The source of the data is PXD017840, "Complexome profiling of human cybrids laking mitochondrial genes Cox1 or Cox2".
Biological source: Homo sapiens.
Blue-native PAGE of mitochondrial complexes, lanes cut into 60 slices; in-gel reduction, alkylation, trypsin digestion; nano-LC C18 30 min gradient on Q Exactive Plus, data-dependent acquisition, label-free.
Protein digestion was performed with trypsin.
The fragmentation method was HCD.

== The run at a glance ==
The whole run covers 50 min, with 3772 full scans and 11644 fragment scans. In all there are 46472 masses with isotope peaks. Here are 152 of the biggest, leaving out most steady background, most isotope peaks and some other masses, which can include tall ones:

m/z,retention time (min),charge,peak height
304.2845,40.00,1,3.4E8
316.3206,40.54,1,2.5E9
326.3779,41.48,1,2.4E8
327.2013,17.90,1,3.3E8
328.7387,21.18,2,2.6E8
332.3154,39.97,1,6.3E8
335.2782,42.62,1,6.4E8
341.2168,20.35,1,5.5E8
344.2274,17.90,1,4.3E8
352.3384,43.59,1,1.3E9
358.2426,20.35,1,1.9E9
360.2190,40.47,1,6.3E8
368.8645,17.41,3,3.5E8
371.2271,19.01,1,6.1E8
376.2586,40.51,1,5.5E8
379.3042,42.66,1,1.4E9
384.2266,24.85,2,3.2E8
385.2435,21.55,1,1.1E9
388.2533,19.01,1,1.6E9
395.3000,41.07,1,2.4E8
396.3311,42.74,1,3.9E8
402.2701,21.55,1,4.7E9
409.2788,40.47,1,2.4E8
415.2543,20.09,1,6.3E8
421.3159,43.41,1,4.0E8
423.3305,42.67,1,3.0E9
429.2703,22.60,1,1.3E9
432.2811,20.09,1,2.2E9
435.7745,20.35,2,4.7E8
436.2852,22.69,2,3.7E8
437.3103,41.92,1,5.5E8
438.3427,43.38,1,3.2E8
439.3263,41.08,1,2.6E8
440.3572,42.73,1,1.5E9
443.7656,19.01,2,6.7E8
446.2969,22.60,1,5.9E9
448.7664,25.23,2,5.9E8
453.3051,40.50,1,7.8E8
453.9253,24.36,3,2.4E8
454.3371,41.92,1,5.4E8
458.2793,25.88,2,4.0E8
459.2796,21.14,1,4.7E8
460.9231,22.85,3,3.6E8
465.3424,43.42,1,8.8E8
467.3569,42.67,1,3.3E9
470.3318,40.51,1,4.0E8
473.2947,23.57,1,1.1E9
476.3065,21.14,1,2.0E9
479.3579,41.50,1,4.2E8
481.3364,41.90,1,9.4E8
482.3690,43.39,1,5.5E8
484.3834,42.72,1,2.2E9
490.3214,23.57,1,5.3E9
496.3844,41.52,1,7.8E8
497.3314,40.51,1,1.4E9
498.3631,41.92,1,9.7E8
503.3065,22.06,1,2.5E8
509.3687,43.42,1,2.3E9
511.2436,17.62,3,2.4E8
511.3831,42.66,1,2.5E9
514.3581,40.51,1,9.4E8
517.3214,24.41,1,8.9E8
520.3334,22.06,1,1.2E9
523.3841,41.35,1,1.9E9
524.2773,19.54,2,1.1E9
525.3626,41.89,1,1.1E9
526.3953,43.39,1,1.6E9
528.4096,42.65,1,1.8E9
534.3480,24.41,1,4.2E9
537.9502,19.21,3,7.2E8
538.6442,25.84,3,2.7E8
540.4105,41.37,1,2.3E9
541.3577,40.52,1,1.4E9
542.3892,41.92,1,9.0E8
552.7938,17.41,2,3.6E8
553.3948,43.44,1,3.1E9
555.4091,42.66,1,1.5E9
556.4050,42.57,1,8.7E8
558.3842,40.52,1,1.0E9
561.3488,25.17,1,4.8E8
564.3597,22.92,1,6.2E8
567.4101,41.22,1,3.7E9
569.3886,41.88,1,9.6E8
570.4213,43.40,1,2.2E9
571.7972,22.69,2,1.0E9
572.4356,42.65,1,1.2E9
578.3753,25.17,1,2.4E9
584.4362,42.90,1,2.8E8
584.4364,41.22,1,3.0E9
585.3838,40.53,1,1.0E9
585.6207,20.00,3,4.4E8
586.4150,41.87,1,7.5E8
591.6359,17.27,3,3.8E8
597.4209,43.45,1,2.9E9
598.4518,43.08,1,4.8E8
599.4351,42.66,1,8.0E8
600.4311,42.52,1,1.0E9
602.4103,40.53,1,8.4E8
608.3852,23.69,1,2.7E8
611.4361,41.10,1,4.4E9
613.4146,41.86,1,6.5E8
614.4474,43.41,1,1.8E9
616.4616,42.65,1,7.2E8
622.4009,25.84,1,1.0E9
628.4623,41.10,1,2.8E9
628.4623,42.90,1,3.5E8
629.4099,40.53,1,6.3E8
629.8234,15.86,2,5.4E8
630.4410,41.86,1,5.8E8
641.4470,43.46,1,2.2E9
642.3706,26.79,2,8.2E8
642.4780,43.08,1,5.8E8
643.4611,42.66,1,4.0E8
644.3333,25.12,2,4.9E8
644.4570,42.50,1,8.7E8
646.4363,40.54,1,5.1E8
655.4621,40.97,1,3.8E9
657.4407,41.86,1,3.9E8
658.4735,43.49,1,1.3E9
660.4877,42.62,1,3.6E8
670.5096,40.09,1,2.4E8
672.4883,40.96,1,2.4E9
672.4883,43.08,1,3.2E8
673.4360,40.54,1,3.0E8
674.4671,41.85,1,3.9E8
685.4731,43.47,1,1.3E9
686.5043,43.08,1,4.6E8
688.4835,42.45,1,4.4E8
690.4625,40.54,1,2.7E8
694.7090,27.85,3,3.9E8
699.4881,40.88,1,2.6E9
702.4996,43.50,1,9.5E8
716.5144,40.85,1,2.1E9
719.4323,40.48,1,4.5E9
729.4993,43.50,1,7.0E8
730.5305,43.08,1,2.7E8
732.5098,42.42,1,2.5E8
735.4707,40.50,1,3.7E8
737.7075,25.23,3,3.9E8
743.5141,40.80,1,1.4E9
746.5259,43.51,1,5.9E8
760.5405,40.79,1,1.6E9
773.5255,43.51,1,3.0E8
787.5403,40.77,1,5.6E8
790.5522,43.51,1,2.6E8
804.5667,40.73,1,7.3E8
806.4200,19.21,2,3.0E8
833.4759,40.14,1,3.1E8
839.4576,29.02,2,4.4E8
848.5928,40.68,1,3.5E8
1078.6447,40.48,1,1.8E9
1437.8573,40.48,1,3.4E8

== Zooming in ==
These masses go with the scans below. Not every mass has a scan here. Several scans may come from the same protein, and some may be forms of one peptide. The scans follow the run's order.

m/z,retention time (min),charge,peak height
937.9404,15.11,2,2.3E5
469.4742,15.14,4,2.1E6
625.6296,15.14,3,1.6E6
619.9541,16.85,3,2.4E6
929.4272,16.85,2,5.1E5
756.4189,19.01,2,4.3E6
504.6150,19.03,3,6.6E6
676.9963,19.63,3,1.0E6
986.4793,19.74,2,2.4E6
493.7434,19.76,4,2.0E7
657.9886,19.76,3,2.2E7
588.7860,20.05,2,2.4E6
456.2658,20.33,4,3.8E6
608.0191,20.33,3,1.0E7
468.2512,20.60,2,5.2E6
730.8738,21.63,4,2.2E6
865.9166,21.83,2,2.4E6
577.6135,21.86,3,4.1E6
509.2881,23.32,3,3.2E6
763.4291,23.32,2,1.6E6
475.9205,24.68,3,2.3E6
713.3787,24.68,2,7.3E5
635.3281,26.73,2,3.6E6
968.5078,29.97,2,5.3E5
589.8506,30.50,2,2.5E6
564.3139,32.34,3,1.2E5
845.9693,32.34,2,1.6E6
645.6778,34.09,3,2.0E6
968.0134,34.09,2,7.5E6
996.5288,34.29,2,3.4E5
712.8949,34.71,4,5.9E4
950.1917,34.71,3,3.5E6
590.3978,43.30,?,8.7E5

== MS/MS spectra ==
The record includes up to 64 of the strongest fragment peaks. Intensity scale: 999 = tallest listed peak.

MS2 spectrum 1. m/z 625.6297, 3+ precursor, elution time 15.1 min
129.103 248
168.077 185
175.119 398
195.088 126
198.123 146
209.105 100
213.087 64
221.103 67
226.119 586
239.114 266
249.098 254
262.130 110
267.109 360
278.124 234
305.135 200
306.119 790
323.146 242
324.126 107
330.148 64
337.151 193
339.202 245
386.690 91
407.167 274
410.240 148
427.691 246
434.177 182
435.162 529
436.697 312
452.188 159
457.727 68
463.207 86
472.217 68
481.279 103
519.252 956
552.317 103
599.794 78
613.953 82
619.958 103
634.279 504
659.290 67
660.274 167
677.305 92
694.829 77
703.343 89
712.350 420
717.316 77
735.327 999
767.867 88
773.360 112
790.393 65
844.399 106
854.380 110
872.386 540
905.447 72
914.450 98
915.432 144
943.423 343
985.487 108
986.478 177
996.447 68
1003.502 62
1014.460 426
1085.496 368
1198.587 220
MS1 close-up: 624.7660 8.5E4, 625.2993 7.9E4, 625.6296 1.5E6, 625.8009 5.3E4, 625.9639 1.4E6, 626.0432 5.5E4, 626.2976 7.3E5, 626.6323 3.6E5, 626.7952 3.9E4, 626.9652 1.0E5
Peak annotations: 168.077 is b2-H2O; 175.119 is y1; 195.088 is int(GH); 198.123 is int(PQ-CO); 209.105 is int(AH); 221.103 is int(HT-H2O); 226.119 is int(PQ); 239.114 is int(HT); 249.098 is int(HE-H2O); 267.109 is int(HE); 305.135 is b3-H2O; 306.119 is b3-NH3; 323.146 is b3; 330.148 is b6-H2O(2+); 339.202 is int(PQL); 386.690 is b7-H2O(2+); 410.240 is int(PQLA); 427.691 is y8-H2O(2+); 434.177 is b4-H2O; 435.162 is b4-NH3; 436.697 is y8(2+); 452.188 is b4; 457.727 is b9-H2O(2+); 463.207 is y9-H2O(2+); 472.217 is y9(2+); 481.279 is int(PQLAA); 519.252 is y5; 552.317 is int(PQLAAA); 599.794 is y12(2+); 619.958 is parent-NH3(3+); 634.279 is y6; 659.290 is b6-H2O; 660.274 is b6-NH3; 677.305 is b6; 703.343 is y14-H2O(2+); 712.350 is y14(2+); 717.316 is y7-H2O; 735.327 is y7; 767.867 is y15-H2O(2+); 773.360 is b7-NH3; 844.399 is b8-NH3; 854.380 is y8-H2O; 872.386 is y8; 914.450 is b9-H2O; 915.432 is b9-NH3; 943.423 is y9; 985.487 is b10-H2O; 986.478 is b10-NH3; 996.447 is y10-H2O; 1003.502 is b10; 1014.460 is y10; 1085.496 is y11; 1198.587 is y12
Match: QGHEPQLAAAHTDGASER (firm, 99%)

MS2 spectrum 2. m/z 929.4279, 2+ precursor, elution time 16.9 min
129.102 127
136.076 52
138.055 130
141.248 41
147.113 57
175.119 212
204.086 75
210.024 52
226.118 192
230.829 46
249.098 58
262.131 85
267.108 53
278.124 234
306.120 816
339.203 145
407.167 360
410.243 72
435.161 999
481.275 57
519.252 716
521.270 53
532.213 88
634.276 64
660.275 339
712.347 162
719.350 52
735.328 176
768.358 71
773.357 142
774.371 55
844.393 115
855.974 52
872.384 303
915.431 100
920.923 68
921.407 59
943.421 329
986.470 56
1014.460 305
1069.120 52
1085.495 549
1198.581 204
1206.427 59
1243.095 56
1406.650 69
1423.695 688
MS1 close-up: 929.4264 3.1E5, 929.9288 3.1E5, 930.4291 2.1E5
Compared with scan 1, the neutral mass is about 17.03 Da lighter. Recurring here: scan 1's y6, y7, y8, y9, y10, y11, y12 and y14(2+). Moved by the same mass: scan 1's b3 to 306.120, b4 to 435.161, b6 to 660.275, b10 to 986.470.
Peak annotations: 175.119 is y1; 226.118 is int(PQ); 249.098 is int(HE-H2O); 267.108 is int(HE); 278.124 is a3; 306.120 is b3; 339.203 is int(PQL); 407.167 is a4; 410.243 is int(PQLA); 435.161 is b4; 481.275 is int(PQLAA); 519.252 is y5; 532.213 is b5; 634.276 is y6; 660.275 is b6; 712.347 is y14(2+); 735.328 is y7; 768.358 is y15-NH3(2+); 773.357 is b7; 844.393 is b8; 872.384 is y8; 915.431 is b9; 943.421 is y9; 986.470 is b10; 1014.460 is y10; 1085.495 is y11; 1198.581 is y12; 1423.695 is y14
Match: (pyro)-QGHEPQLAAAHTDGASER (firm, 99%)

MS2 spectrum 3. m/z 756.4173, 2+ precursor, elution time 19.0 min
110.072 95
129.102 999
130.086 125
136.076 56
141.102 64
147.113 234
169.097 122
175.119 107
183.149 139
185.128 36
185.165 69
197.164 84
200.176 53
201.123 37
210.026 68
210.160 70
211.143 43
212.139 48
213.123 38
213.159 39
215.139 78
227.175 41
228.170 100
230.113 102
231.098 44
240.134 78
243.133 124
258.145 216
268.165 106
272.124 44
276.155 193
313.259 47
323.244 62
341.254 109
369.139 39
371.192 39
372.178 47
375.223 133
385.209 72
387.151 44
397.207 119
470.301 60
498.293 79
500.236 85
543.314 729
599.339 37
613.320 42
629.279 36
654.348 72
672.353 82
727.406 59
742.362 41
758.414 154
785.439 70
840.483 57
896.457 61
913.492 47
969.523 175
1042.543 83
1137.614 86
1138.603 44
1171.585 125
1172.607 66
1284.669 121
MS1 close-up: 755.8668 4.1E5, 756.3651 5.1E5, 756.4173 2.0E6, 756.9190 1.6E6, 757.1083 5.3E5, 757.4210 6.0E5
Peak annotations: 129.102 is y1-H2O; 130.086 is y1-NH3; 141.102 is int(PA-CO); 147.113 is y1; 169.097 is int(PA); 185.165 is int(VI-CO); 200.176 is a2; 210.160 is b2-H2O; 211.143 is b2-NH3; 213.159 is int(VI); 215.139 is int(IE-CO); 228.170 is b2; 243.133 is int(IE); 258.145 is y2-H2O; 268.165 is int(PAV); 276.155 is y2; 313.259 is a3; 323.244 is b3-H2O; 341.254 is b3; 369.139 is int(EEQ-H2O); 371.192 is int(EQL); 372.178 is int(IEE); 375.223 is y3; 387.151 is int(EEQ); 397.207 is int(EPAV); 470.301 is b4; 500.236 is int(IEEQ); 543.314 is y5; 599.339 is b5; 654.348 is y6-H2O; 672.353 is y6; 785.439 is y7; 840.483 is b7; 913.492 is y8; 969.523 is b8; 1042.543 is y9; 1137.614 is b10; 1171.585 is y10; 1284.669 is y11
Match: KVIEEQLEPAVEK (firm, 99%)

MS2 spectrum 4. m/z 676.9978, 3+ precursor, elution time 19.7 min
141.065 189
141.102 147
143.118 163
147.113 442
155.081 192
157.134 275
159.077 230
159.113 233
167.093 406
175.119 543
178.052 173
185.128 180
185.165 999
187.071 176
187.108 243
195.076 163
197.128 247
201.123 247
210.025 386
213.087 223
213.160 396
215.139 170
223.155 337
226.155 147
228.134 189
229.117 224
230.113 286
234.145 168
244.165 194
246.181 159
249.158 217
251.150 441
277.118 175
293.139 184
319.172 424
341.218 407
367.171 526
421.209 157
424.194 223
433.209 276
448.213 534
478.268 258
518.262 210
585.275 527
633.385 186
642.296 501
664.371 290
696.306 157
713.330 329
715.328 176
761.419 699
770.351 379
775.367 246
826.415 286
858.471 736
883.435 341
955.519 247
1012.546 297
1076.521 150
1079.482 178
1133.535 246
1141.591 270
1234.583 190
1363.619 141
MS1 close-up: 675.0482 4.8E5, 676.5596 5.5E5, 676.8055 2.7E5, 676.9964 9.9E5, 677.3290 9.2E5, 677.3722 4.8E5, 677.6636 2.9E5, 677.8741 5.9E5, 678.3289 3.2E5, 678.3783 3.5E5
Peak annotations: 175.119 is y1; 213.087 is b2-NH3; 230.113 is b2; 319.172 is y3; 367.171 is b3; 448.213 is y4; 642.296 is y5; 770.351 is y6; 775.367 is y13(2+); 883.435 is y7; 1133.535 is y9; 1234.583 is y10; 1363.619 is y11
Match: TQHLSVETSYLQH(cam)ESGR (speculative, 30%); TQHLSVE(cam)TSYLQHESGR (speculative, 15%); another sequence or form (tentative, 55%)
Positional isomers that this scan does not fully resolve.

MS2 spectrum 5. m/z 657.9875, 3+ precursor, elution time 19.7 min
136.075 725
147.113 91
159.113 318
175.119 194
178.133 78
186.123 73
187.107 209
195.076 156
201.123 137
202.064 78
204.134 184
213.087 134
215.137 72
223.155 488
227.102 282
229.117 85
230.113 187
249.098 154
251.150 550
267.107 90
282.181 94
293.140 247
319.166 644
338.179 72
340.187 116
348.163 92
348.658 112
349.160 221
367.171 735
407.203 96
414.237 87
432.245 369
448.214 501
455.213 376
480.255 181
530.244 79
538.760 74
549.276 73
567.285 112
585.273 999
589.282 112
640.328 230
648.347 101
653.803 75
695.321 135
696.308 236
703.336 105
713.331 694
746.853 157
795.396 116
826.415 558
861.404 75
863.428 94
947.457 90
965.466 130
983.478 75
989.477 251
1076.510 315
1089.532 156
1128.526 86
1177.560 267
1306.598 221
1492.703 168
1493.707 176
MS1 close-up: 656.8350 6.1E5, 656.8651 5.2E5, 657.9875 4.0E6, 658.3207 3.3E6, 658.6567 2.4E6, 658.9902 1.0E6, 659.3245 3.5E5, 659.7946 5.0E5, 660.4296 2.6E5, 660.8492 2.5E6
Peak annotations: 136.075 is Y immonium; 159.113 is int(SV-CO); 175.119 is y1; 187.107 is int(SV); 201.123 is int(LS); 213.087 is b2-NH3; 223.155 is int(HL-CO); 229.117 is int(VE); 230.113 is b2; 249.098 is int(HE-H2O); 251.150 is int(HL); 267.107 is int(HE); 293.140 is y5(2+); 338.179 is int(HLS); 348.163 is y6-H2O(2+); 348.658 is y6-NH3(2+); 349.160 is b3-H2O; 367.171 is b3; 448.214 is y4; 480.255 is b4; 530.244 is y9-NH3(2+); 538.760 is y9(2+); 549.276 is b5-H2O; 567.285 is b5; 585.273 is y5; 589.282 is y10(2+); 648.347 is b6-H2O; 653.803 is y11(2+); 695.321 is y6-H2O; 696.308 is y6-NH3; 703.336 is y12(2+); 713.331 is y6; 746.853 is y13(2+); 795.396 is b7; 826.415 is y7; 965.466 is b9-H2O; 983.478 is b9; 989.477 is y8; 1076.510 is y9; 1128.526 is b10-H2O; 1177.560 is y10; 1306.598 is y11; 1492.703 is y13; 1493.707 is y13 isotope
Match: TQHLSVETSYLQHESGR (firm, 99%)

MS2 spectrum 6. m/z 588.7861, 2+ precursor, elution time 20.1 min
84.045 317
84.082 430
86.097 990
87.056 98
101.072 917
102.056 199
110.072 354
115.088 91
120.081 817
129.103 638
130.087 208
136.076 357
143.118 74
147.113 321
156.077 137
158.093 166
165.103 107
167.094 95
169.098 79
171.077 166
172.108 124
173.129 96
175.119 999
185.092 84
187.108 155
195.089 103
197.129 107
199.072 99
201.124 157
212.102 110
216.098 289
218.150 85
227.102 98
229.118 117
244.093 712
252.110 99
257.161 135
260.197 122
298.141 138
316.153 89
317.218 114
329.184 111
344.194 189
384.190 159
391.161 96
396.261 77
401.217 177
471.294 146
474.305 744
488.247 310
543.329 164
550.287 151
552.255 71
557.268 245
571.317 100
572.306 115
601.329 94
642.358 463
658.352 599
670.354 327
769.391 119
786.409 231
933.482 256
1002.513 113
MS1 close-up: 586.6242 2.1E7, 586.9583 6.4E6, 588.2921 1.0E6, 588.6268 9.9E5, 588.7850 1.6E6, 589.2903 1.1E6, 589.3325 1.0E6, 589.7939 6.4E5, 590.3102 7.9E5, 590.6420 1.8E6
Peak annotations: 84.045 is E-H2O immonium; 86.097 is L/I immonium; 101.072 is a1; 102.056 is E immonium; 120.081 is F immonium; 158.093 is y1-NH3; 173.129 is int(IS-CO); 175.119 is y1; 185.092 is int(SP); 201.124 is int(IS); 216.098 is a2; 227.102 is int(PE); 244.093 is b2; 384.190 is y3-NH3; 391.161 is b3; 401.217 is y3; 488.247 is y4; 601.329 is y5; 658.352 is y6; 769.391 is y7-NH3; 786.409 is y7; 933.482 is y8
Match: (cam)-ADFQGISPER (tentative, 50%); AD(cam)FQGISPER (speculative, 25%); another sequence or form (speculative, 25%)
Positional isomers that this scan does not fully resolve.

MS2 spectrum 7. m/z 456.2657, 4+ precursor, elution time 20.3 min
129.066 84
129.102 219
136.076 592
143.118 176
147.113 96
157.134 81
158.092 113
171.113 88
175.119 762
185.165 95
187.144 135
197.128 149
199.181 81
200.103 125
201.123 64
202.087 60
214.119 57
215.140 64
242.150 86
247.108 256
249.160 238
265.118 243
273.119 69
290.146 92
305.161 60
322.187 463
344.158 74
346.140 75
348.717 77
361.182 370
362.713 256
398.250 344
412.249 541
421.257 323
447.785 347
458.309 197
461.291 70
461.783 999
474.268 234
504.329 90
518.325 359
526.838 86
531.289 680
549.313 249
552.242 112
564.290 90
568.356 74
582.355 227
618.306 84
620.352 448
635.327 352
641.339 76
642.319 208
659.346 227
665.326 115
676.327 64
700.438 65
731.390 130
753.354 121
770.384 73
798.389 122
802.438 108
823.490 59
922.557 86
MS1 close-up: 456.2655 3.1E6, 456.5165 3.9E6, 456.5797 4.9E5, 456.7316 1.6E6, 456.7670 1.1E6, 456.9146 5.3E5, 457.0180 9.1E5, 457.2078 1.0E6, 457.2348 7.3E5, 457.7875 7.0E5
Peak annotations: 143.118 is int(GL-CO); 158.092 is y1-NH3; 171.113 is int(GL); 175.119 is y1; 242.150 is int(LQ); 273.119 is y2-NH3; 290.146 is y2; 344.158 is y3-NH3; 361.182 is y3; 362.713 is b6(2+); 412.249 is b7(2+); 461.783 is b8(2+); 474.268 is y4; 518.325 is b9(2+); 531.289 is y5; 582.355 is b10(2+); 641.339 is y6-H2O; 642.319 is y6-NH3; 659.346 is y6; 770.384 is y7-NH3; 823.490 is b7; 922.557 is b8
Match: RRPLNSVVLQQGLADR (firm, 99%)

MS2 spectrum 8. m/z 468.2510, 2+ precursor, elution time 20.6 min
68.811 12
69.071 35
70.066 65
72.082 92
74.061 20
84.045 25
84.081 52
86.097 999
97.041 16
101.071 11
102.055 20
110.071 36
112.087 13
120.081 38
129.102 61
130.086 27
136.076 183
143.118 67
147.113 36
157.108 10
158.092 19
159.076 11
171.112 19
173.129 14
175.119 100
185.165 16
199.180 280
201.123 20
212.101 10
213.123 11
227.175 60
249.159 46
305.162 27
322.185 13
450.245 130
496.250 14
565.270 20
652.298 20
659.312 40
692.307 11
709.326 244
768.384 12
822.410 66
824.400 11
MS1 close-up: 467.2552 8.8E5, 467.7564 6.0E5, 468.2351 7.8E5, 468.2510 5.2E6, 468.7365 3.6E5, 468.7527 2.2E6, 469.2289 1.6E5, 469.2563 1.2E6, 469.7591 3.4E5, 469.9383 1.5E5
Peak annotations: 86.097 is L/I immonium; 112.087 is R-NH3 immonium; 120.081 is F immonium; 143.118 is int(LG-CO); 157.108 is y1-H2O; 158.092 is y1-NH3; 171.112 is int(LG); 175.119 is y1; 199.180 is a2; 227.175 is b2; 305.162 is y2-NH3; 322.185 is y2; 450.245 is y4; 565.270 is y5; 652.298 is y6; 709.326 is y7; 822.410 is y8
Match: ILGSDGAFR (firm, 99%)

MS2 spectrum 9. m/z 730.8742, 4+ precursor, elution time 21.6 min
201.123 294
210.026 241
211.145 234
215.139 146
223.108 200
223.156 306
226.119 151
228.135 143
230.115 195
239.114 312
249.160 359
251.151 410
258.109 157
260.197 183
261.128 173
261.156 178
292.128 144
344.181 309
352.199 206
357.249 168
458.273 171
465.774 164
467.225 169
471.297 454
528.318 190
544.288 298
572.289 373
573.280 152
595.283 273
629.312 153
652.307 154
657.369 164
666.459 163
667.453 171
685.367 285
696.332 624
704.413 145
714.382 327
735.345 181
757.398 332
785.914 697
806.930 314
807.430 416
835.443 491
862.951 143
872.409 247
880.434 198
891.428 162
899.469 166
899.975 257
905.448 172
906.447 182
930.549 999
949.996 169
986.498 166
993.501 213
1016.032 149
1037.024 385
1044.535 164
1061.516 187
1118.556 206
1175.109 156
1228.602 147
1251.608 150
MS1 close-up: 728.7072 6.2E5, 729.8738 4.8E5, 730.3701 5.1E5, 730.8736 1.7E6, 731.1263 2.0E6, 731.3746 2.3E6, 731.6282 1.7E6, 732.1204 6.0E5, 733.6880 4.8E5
Peak annotations: 352.199 is int(THL); 467.225 is y3; 544.288 is a5; 572.289 is b5; 595.283 is y4; 657.369 is a6; 685.367 is b6; 696.332 is y5; 785.914 is y12(2+); 835.443 is y13(2+); 872.409 is y6-H2O; 899.469 is y14(2+); 899.975 is y14(2+) isotope; 949.996 is y15(2+); 993.501 is y16(2+); 1016.032 is b18(2+); 1037.024 is y17(2+); 1118.556 is y18(2+); 1175.109 is y19(2+); 1228.602 is y9; 1251.608 is b11
Match: LGYTHLYSSTQVSVRPLQH(cam)TQYER (fair, 75%); another sequence or form (speculative, 25%)

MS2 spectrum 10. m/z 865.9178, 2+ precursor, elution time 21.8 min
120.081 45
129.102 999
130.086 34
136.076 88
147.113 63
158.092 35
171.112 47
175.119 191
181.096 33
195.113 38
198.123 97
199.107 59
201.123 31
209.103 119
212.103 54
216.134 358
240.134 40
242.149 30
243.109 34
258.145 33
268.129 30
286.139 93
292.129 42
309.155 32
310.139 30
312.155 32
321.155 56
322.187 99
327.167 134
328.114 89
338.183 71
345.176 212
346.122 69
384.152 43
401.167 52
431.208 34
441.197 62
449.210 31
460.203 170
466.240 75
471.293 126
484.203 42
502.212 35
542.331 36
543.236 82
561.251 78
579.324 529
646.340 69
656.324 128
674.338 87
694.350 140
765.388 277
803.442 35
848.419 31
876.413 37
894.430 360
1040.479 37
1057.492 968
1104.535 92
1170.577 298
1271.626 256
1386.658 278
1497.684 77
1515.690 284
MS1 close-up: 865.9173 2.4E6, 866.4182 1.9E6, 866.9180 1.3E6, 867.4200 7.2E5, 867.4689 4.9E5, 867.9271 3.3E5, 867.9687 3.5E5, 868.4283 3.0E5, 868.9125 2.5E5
Peak annotations: 136.076 is Y immonium; 158.092 is y1-NH3; 175.119 is y1; 198.123 is b2-H2O; 199.107 is b2-NH3; 216.134 is b2; 240.134 is int(KE-H2O); 242.149 is int(LQ); 258.145 is int(KE); 292.129 is int(QY); 321.155 is y2-NH3; 327.167 is b3-H2O; 328.114 is int(EDT-H2O); 338.183 is y2; 345.176 is b3; 346.122 is int(EDT); 449.210 is y3-NH3; 460.203 is b4; 466.240 is y3; 543.236 is b5-H2O; 561.251 is b5; 579.324 is y4; 646.340 is a6; 656.324 is b6-H2O; 674.338 is b6; 694.350 is y5; 765.388 is y6; 876.413 is y7-H2O; 894.430 is y7; 1057.492 is y8; 1170.577 is y9; 1271.626 is y10; 1386.658 is y11; 1497.684 is y12-H2O; 1515.690 is y12
Match: SKEDTIYEADLQYR (firm, 99%)

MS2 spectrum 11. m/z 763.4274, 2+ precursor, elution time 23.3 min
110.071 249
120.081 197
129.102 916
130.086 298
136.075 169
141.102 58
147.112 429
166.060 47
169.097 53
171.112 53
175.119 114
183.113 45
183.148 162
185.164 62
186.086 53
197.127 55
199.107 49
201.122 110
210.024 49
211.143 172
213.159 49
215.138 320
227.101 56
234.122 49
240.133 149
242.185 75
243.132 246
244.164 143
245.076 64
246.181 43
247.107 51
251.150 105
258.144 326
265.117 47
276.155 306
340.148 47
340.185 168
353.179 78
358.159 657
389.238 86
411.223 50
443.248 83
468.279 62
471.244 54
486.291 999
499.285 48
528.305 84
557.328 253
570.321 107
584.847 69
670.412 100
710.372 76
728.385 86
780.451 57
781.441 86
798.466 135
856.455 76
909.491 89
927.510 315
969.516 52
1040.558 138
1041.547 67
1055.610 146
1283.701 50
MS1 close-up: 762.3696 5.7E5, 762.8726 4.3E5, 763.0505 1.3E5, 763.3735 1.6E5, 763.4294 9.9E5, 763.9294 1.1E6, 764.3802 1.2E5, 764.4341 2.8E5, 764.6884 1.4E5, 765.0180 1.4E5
Peak annotations: 129.102 is y1-H2O; 130.086 is y1-NH3; 141.102 is int(AP-CO); 147.112 is y1; 169.097 is int(AP); 183.148 is int(PL-CO); 211.143 is int(PL); 215.138 is a2; 242.185 is int(LK); 243.132 is b2; 245.076 is int(ED); 258.144 is y2-H2O; 276.155 is y2; 340.148 is b3-H2O; 340.185 is int(PLE); 358.159 is b3; 389.238 is y3; 411.223 is int(APLE); 443.248 is a4; 468.279 is y4-H2O; 471.244 is b4; 486.291 is y4; 499.285 is int(LKEQ); 528.305 is y9(2+); 557.328 is y5; 584.847 is y10(2+); 670.412 is y6; 710.372 is b6-H2O; 728.385 is b6; 780.451 is y7-H2O; 781.441 is y7-NH3; 798.466 is y7; 909.491 is y8-H2O; 927.510 is y8; 969.516 is b8; 1040.558 is b9; 1055.610 is y9; 1283.701 is y11
Match: LEDLKEQLAPLEK (firm, 99%)

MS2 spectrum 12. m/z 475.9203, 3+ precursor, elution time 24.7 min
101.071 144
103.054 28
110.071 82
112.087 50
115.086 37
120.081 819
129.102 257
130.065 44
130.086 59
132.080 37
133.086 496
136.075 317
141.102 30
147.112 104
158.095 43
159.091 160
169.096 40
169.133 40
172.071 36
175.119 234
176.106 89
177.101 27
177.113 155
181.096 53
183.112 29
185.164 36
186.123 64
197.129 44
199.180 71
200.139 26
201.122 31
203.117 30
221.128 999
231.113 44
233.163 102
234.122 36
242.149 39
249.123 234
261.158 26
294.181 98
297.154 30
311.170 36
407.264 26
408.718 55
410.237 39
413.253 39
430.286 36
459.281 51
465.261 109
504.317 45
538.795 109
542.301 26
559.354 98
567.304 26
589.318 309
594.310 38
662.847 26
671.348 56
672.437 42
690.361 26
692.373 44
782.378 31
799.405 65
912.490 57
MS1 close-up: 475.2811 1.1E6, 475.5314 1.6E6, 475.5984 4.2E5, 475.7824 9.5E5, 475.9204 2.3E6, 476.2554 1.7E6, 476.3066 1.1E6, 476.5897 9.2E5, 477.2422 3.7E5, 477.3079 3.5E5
Peak annotations: 101.071 is Q immonium; 112.087 is R-NH3 immonium; 120.081 is F immonium; 175.119 is y1; 221.128 is a2; 231.113 is b2-H2O; 233.163 is int(FL-CO); 242.149 is int(LQ); 249.123 is b2; 261.158 is int(FL); 408.718 is y6(2+); 430.286 is y3; 465.261 is y7(2+); 538.795 is y8(2+); 542.301 is y4-NH3; 589.318 is y9(2+); 662.847 is y10(2+); 671.348 is y5-NH3; 799.405 is y6-NH3; 912.490 is y7-NH3
Match: TFTFLQEEVRR (firm, 99%)

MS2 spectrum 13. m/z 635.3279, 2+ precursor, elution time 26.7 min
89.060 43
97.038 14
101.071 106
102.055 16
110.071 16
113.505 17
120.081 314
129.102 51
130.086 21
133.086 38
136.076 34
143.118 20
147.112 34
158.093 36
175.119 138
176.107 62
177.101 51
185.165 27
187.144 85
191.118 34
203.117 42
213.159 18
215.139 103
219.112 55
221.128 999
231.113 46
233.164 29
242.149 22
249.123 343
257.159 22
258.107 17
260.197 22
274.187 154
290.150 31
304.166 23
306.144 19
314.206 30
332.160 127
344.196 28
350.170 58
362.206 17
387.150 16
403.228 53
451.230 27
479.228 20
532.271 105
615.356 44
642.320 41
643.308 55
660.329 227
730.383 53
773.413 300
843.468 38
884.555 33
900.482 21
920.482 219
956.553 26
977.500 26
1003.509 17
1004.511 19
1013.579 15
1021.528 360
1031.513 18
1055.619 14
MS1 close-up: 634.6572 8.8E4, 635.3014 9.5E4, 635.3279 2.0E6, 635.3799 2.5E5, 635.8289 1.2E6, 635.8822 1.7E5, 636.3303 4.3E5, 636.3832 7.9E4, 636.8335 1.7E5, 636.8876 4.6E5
Relative to scan 12, the neutral mass is about 156.10 Da lighter. Recurring here: scan 12's b2 and y1. Moved by the same mass: scan 12's y3 to 274.187 (y2 here).
Peak annotations: 101.071 is Q immonium; 102.055 is E immonium; 120.081 is F immonium; 158.093 is y1-NH3; 175.119 is y1; 221.128 is a2; 231.113 is b2-H2O; 242.149 is int(LQ); 249.123 is b2; 257.159 is y2-NH3; 258.107 is int(QE); 274.187 is y2; 332.160 is b3-H2O; 344.196 is int(TFL-H2O); 350.170 is b3; 362.206 is int(TFL); 387.150 is int(QEE); 403.228 is y3; 479.228 is b4-H2O; 532.271 is y4; 642.320 is y5-H2O; 643.308 is y5-NH3; 660.329 is y5; 773.413 is y6; 920.482 is y7; 1003.509 is y8-H2O; 1004.511 is y8-NH3; 1021.528 is y8
Match: TFTFLQEEVR (firm, 99%)

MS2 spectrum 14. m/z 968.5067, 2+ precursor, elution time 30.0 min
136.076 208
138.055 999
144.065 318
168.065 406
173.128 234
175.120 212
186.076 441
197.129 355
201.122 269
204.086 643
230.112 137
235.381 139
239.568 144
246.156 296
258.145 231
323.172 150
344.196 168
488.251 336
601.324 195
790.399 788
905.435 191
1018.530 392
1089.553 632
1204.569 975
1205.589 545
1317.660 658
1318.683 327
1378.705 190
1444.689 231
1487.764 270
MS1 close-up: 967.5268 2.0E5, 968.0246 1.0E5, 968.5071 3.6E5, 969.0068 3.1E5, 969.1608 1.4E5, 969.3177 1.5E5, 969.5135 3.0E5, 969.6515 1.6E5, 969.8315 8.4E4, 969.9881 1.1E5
Peak annotations: 175.120 is y1; 197.129 is b2-H2O; 246.156 is y2; 258.145 is int(SGL); 344.196 is b3-H2O; 488.251 is b5-H2O; 601.324 is b6-H2O; 790.399 is y8; 905.435 is y9; 1018.530 is y10; 1089.553 is y11; 1204.569 is y12; 1317.660 is y13; 1487.764 is y15
Match: LTFSGLLN(deam)ALDGVASTEAR (firm, 99%)

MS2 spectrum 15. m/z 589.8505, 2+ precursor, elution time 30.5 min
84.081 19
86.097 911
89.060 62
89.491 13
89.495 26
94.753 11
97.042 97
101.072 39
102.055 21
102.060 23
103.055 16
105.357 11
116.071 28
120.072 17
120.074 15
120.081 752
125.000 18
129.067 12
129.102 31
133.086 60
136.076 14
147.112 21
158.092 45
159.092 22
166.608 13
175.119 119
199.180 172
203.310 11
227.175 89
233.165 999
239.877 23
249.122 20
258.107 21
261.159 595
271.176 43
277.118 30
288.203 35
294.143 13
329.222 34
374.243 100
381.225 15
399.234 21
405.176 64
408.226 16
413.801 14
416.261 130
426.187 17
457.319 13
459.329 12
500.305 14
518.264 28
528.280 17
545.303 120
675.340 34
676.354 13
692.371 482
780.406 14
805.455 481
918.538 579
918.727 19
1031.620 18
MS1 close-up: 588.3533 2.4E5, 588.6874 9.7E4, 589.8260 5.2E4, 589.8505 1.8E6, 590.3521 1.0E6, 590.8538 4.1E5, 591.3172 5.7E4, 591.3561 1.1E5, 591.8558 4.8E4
Peak annotations: 86.097 is L/I immonium; 101.072 is Q immonium; 102.055 is E immonium; 120.081 is F immonium; 158.092 is y1-NH3; 175.119 is y1; 199.180 is int(II-CO); 227.175 is int(II); 233.165 is a2; 249.122 is int(FE-CO); 258.107 is int(EQ); 261.159 is b2; 271.176 is y2-NH3; 277.118 is int(FE); 288.203 is y2; 374.243 is b3; 399.234 is y3-NH3; 405.176 is int(FEQ); 416.261 is y3; 528.280 is y4-NH3; 545.303 is y4; 675.340 is y5-NH3; 692.371 is y5; 805.455 is y6; 918.538 is y7; 1031.620 is y8
Match: FIIIFEQIR (firm, 99%)

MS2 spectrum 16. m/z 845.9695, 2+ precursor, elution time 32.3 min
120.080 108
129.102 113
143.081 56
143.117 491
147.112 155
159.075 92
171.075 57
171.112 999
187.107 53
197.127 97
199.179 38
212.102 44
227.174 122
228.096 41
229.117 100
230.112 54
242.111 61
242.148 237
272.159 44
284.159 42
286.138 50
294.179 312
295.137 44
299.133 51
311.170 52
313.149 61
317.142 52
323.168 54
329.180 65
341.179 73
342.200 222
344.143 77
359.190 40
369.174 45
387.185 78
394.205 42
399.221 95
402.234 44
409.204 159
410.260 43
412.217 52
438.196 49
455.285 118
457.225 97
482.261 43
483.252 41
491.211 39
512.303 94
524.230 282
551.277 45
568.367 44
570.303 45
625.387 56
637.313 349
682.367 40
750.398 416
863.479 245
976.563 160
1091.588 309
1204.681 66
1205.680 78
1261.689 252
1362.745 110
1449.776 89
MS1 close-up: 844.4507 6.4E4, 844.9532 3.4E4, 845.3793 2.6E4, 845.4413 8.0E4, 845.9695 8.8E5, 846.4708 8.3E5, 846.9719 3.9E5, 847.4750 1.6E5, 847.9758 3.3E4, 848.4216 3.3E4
Peak annotations: 120.080 is F immonium; 129.102 is y1-H2O; 143.081 is int(AA); 143.117 is a2; 147.112 is y1; 159.075 is int(AS); 171.112 is b2; 199.179 is int(LL-CO); 212.102 is int(AAS-H2O); 227.174 is int(LL); 229.117 is int(ID); 230.112 is int(AAS); 242.148 is b3; 272.159 is int(TGI); 286.138 is int(GID); 294.179 is y2; 311.170 is b4-H2O; 317.142 is int(ASTG); 329.180 is b4; 342.200 is int(IDL); 344.143 is int(LDD); 359.190 is int(STGI); 387.185 is int(TGID); 399.221 is int(GIDL); 409.204 is y3; 412.217 is b5-H2O; 455.285 is int(IDLL); 457.225 is int(LLDD); 491.211 is int(LDDF); 524.230 is y4; 637.313 is y5; 750.398 is y6; 863.479 is y7; 976.563 is y8; 1091.588 is y9; 1204.681 is y10; 1205.680 is y10 isotope; 1261.689 is y11; 1362.745 is y12; 1449.776 is y13
Match: VAASTGIDLLLLDDFK (firm, 99%)

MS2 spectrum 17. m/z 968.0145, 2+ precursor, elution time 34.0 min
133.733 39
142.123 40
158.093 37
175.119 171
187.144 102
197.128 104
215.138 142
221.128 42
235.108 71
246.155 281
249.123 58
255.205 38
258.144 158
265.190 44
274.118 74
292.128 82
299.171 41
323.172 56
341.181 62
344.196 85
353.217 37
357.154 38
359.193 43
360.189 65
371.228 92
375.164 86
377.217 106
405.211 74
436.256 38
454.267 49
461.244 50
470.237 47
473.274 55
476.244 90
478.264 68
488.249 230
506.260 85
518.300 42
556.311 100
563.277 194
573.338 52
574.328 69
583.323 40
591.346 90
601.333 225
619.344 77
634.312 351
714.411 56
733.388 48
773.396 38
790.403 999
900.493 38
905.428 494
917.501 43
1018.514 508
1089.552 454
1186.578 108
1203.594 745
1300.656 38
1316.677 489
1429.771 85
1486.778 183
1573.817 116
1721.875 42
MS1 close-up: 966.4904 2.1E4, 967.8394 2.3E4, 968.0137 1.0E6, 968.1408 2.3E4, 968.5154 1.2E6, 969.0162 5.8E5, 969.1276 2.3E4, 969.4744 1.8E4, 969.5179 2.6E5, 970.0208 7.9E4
Against scan 14, the neutral mass is about 0.98 Da lighter. Shared peaks include that scan's y1, y2, y8, y9, y10 and y11. Shifted by that mass: that scan's y12 to 1203.594, y13 to 1316.677, y15 to 1486.778.
Peak annotations: 158.093 is y1-NH3; 175.119 is y1; 187.144 is a2; 197.128 is b2-H2O; 215.138 is b2; 221.128 is int(TF-CO); 235.108 is int(FS); 246.155 is y2; 249.123 is int(TF); 258.144 is int(SGL); 274.118 is int(FSG-H2O); 292.128 is int(FSG); 299.171 is int(LNA); 344.196 is b3-H2O; 359.193 is int(VAST); 371.228 is int(SGLL); 405.211 is int(FSGL); 476.244 is y4; 478.264 is a5; 488.249 is b5-H2O; 506.260 is b5; 563.277 is y5; 591.346 is a6; 601.333 is b6-H2O; 619.344 is b6; 634.312 is y6; 714.411 is b7-H2O; 733.388 is y7; 790.403 is y8; 905.428 is y9; 917.501 is b9; 1018.514 is y10; 1089.552 is y11; 1203.594 is y12; 1316.677 is y13; 1429.771 is y14; 1486.778 is y15; 1573.817 is y16
Match: LTFSGLLNALDGVASTEAR (firm, 99%)

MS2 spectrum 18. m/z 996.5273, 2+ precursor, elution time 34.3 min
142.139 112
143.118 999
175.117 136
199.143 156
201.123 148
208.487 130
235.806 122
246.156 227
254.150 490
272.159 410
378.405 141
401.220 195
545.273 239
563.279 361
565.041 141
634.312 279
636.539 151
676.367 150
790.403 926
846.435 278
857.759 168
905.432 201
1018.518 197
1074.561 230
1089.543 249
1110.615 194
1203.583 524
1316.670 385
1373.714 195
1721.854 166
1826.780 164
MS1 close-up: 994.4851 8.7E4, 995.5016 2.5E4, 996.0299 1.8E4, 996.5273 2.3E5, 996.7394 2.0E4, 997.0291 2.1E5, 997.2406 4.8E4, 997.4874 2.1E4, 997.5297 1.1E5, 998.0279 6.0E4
Relative to scan 17, the neutral mass is about 57.03 Da heavier. Recurring here: that scan's y2, y6, y8, y9, y10, y11, y12 and y13. Shifted by that mass: that scan's b2 to 272.159, b5 to 563.279, b6 to 676.367.
Peak annotations: 143.118 is a1; 175.117 is y1; 246.156 is y2; 254.150 is b2-H2O; 272.159 is b2; 401.220 is b3-H2O; 545.273 is y11(2+); 563.279 is b5; 634.312 is y6; 676.367 is b6; 790.403 is y8; 905.432 is y9; 1018.518 is y10; 1089.543 is y11; 1203.583 is y12; 1316.670 is y13
Match: (cam)-LTFSGLLNALDGVASTEAR (fair, 65%); another sequence or form (speculative, 35%)

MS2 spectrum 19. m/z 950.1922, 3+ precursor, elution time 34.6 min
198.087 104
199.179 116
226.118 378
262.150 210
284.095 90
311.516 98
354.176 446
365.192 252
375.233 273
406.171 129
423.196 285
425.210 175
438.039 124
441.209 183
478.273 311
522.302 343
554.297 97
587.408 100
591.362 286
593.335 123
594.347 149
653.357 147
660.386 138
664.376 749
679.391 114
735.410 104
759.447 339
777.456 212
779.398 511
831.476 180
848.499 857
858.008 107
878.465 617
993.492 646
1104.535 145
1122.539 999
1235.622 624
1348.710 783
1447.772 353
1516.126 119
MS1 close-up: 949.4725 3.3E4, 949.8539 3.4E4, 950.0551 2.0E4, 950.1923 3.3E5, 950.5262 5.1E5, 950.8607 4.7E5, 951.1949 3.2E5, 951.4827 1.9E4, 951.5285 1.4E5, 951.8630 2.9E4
Peak annotations: 226.118 is int(PQ); 262.150 is y2; 354.176 is int(PQQ); 365.192 is b3; 375.233 is y3; 425.210 is int(APQQ); 441.209 is int(PQQS); 478.273 is b4; 522.302 is y4; 591.362 is b5; 593.335 is y5; 653.357 is int(PQQSLV); 660.386 is b6-H2O; 664.376 is y6; 759.447 is b7-H2O; 777.456 is b7; 779.398 is y7; 831.476 is b8-NH3; 848.499 is b8; 878.465 is y8; 993.492 is y9; 1104.535 is y10-H2O; 1122.539 is y10; 1235.622 is y11; 1348.710 is y12; 1447.772 is y13
Match: LNHLLSVAPQQSLVLLEDVDAAFLSR (firm, 99%)

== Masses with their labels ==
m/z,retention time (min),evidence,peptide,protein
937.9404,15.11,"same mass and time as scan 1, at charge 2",QGHEPQLAAAHTDGASER,TCIRG1
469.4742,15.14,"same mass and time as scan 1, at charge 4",QGHEPQLAAAHTDGASER,TCIRG1
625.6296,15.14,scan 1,QGHEPQLAAAHTDGASER,TCIRG1
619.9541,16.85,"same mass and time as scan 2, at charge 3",(pyro)-QGHEPQLAAAHTDGASER,TCIRG1
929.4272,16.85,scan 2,(pyro)-QGHEPQLAAAHTDGASER,TCIRG1
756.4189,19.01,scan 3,KVIEEQLEPAVEK,LRPPRC
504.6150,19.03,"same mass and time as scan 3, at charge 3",KVIEEQLEPAVEK,LRPPRC
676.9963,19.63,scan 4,TQHLSVETSYLQH(cam)ESGR (only a guess),"BCS1L, if the peptide is right"
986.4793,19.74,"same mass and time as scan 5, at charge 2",TQHLSVETSYLQHESGR,BCS1L
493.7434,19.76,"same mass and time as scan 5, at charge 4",TQHLSVETSYLQHESGR,BCS1L
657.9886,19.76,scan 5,TQHLSVETSYLQHESGR,BCS1L
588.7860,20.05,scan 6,(cam)-ADFQGISPER (uncertain),"DAD1, if the peptide is right"
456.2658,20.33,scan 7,RRPLNSVVLQQGLADR,BCS1L
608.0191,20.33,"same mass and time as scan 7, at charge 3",RRPLNSVVLQQGLADR,BCS1L
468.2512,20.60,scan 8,ILGSDGAFR,ITGA2
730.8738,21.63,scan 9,LGYTHLYSSTQVSVRPLQH(cam)TQYER (uncertain),"DDOST, if the peptide is right"
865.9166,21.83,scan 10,SKEDTIYEADLQYR,ITGA1
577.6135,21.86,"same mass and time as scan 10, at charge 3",SKEDTIYEADLQYR,ITGA1
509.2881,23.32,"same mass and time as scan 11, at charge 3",LEDLKEQLAPLEK,MCU
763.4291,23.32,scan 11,LEDLKEQLAPLEK,MCU
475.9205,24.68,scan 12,TFTFLQEEVRR,TCIRG1
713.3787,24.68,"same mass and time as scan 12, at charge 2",TFTFLQEEVRR,TCIRG1
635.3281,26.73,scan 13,TFTFLQEEVR,TCIRG1
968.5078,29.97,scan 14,LTFSGLLN(deam)ALDGVASTEAR,BCS1L
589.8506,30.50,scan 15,FIIIFEQIR,SOAT1
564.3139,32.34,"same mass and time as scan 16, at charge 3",VAASTGIDLLLLDDFK,MCU
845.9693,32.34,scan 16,VAASTGIDLLLLDDFK,MCU
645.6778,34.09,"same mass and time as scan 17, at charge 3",LTFSGLLNALDGVASTEAR,BCS1L
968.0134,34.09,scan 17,LTFSGLLNALDGVASTEAR,BCS1L
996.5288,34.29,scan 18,(cam)-LTFSGLLNALDGVASTEAR (uncertain),"BCS1L, if the peptide is right"
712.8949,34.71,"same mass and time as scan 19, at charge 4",LNHLLSVAPQQSLVLLEDVDAAFLSR,BCS1L
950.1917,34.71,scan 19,LNHLLSVAPQQSLVLLEDVDAAFLSR,BCS1L
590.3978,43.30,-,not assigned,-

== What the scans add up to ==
- Scans 1, 2, 12 and 13: 3 peptides of V-type proton ATPase 116 kDa subunit a 3 (TCIRG1, Q13488). These scans cover residues 64-74 and 134-151 of its 830 residues.
- Scans 5, 7, 14, 17 and 19: 4 peptides of Mitochondrial chaperone BCS1 (BCS1L, Q9Y276). These scans cover residues 74-90, 185-200, 266-291 and 307-325 of its 419 residues. Scans 4 and 18 may belong here too.
- Scans 11 and 16: 2 peptides of Calcium uniporter protein, mitochondrial (MCU, Q8NE86). These scans cover residues 135-150 and 207-219 of its 351 residues.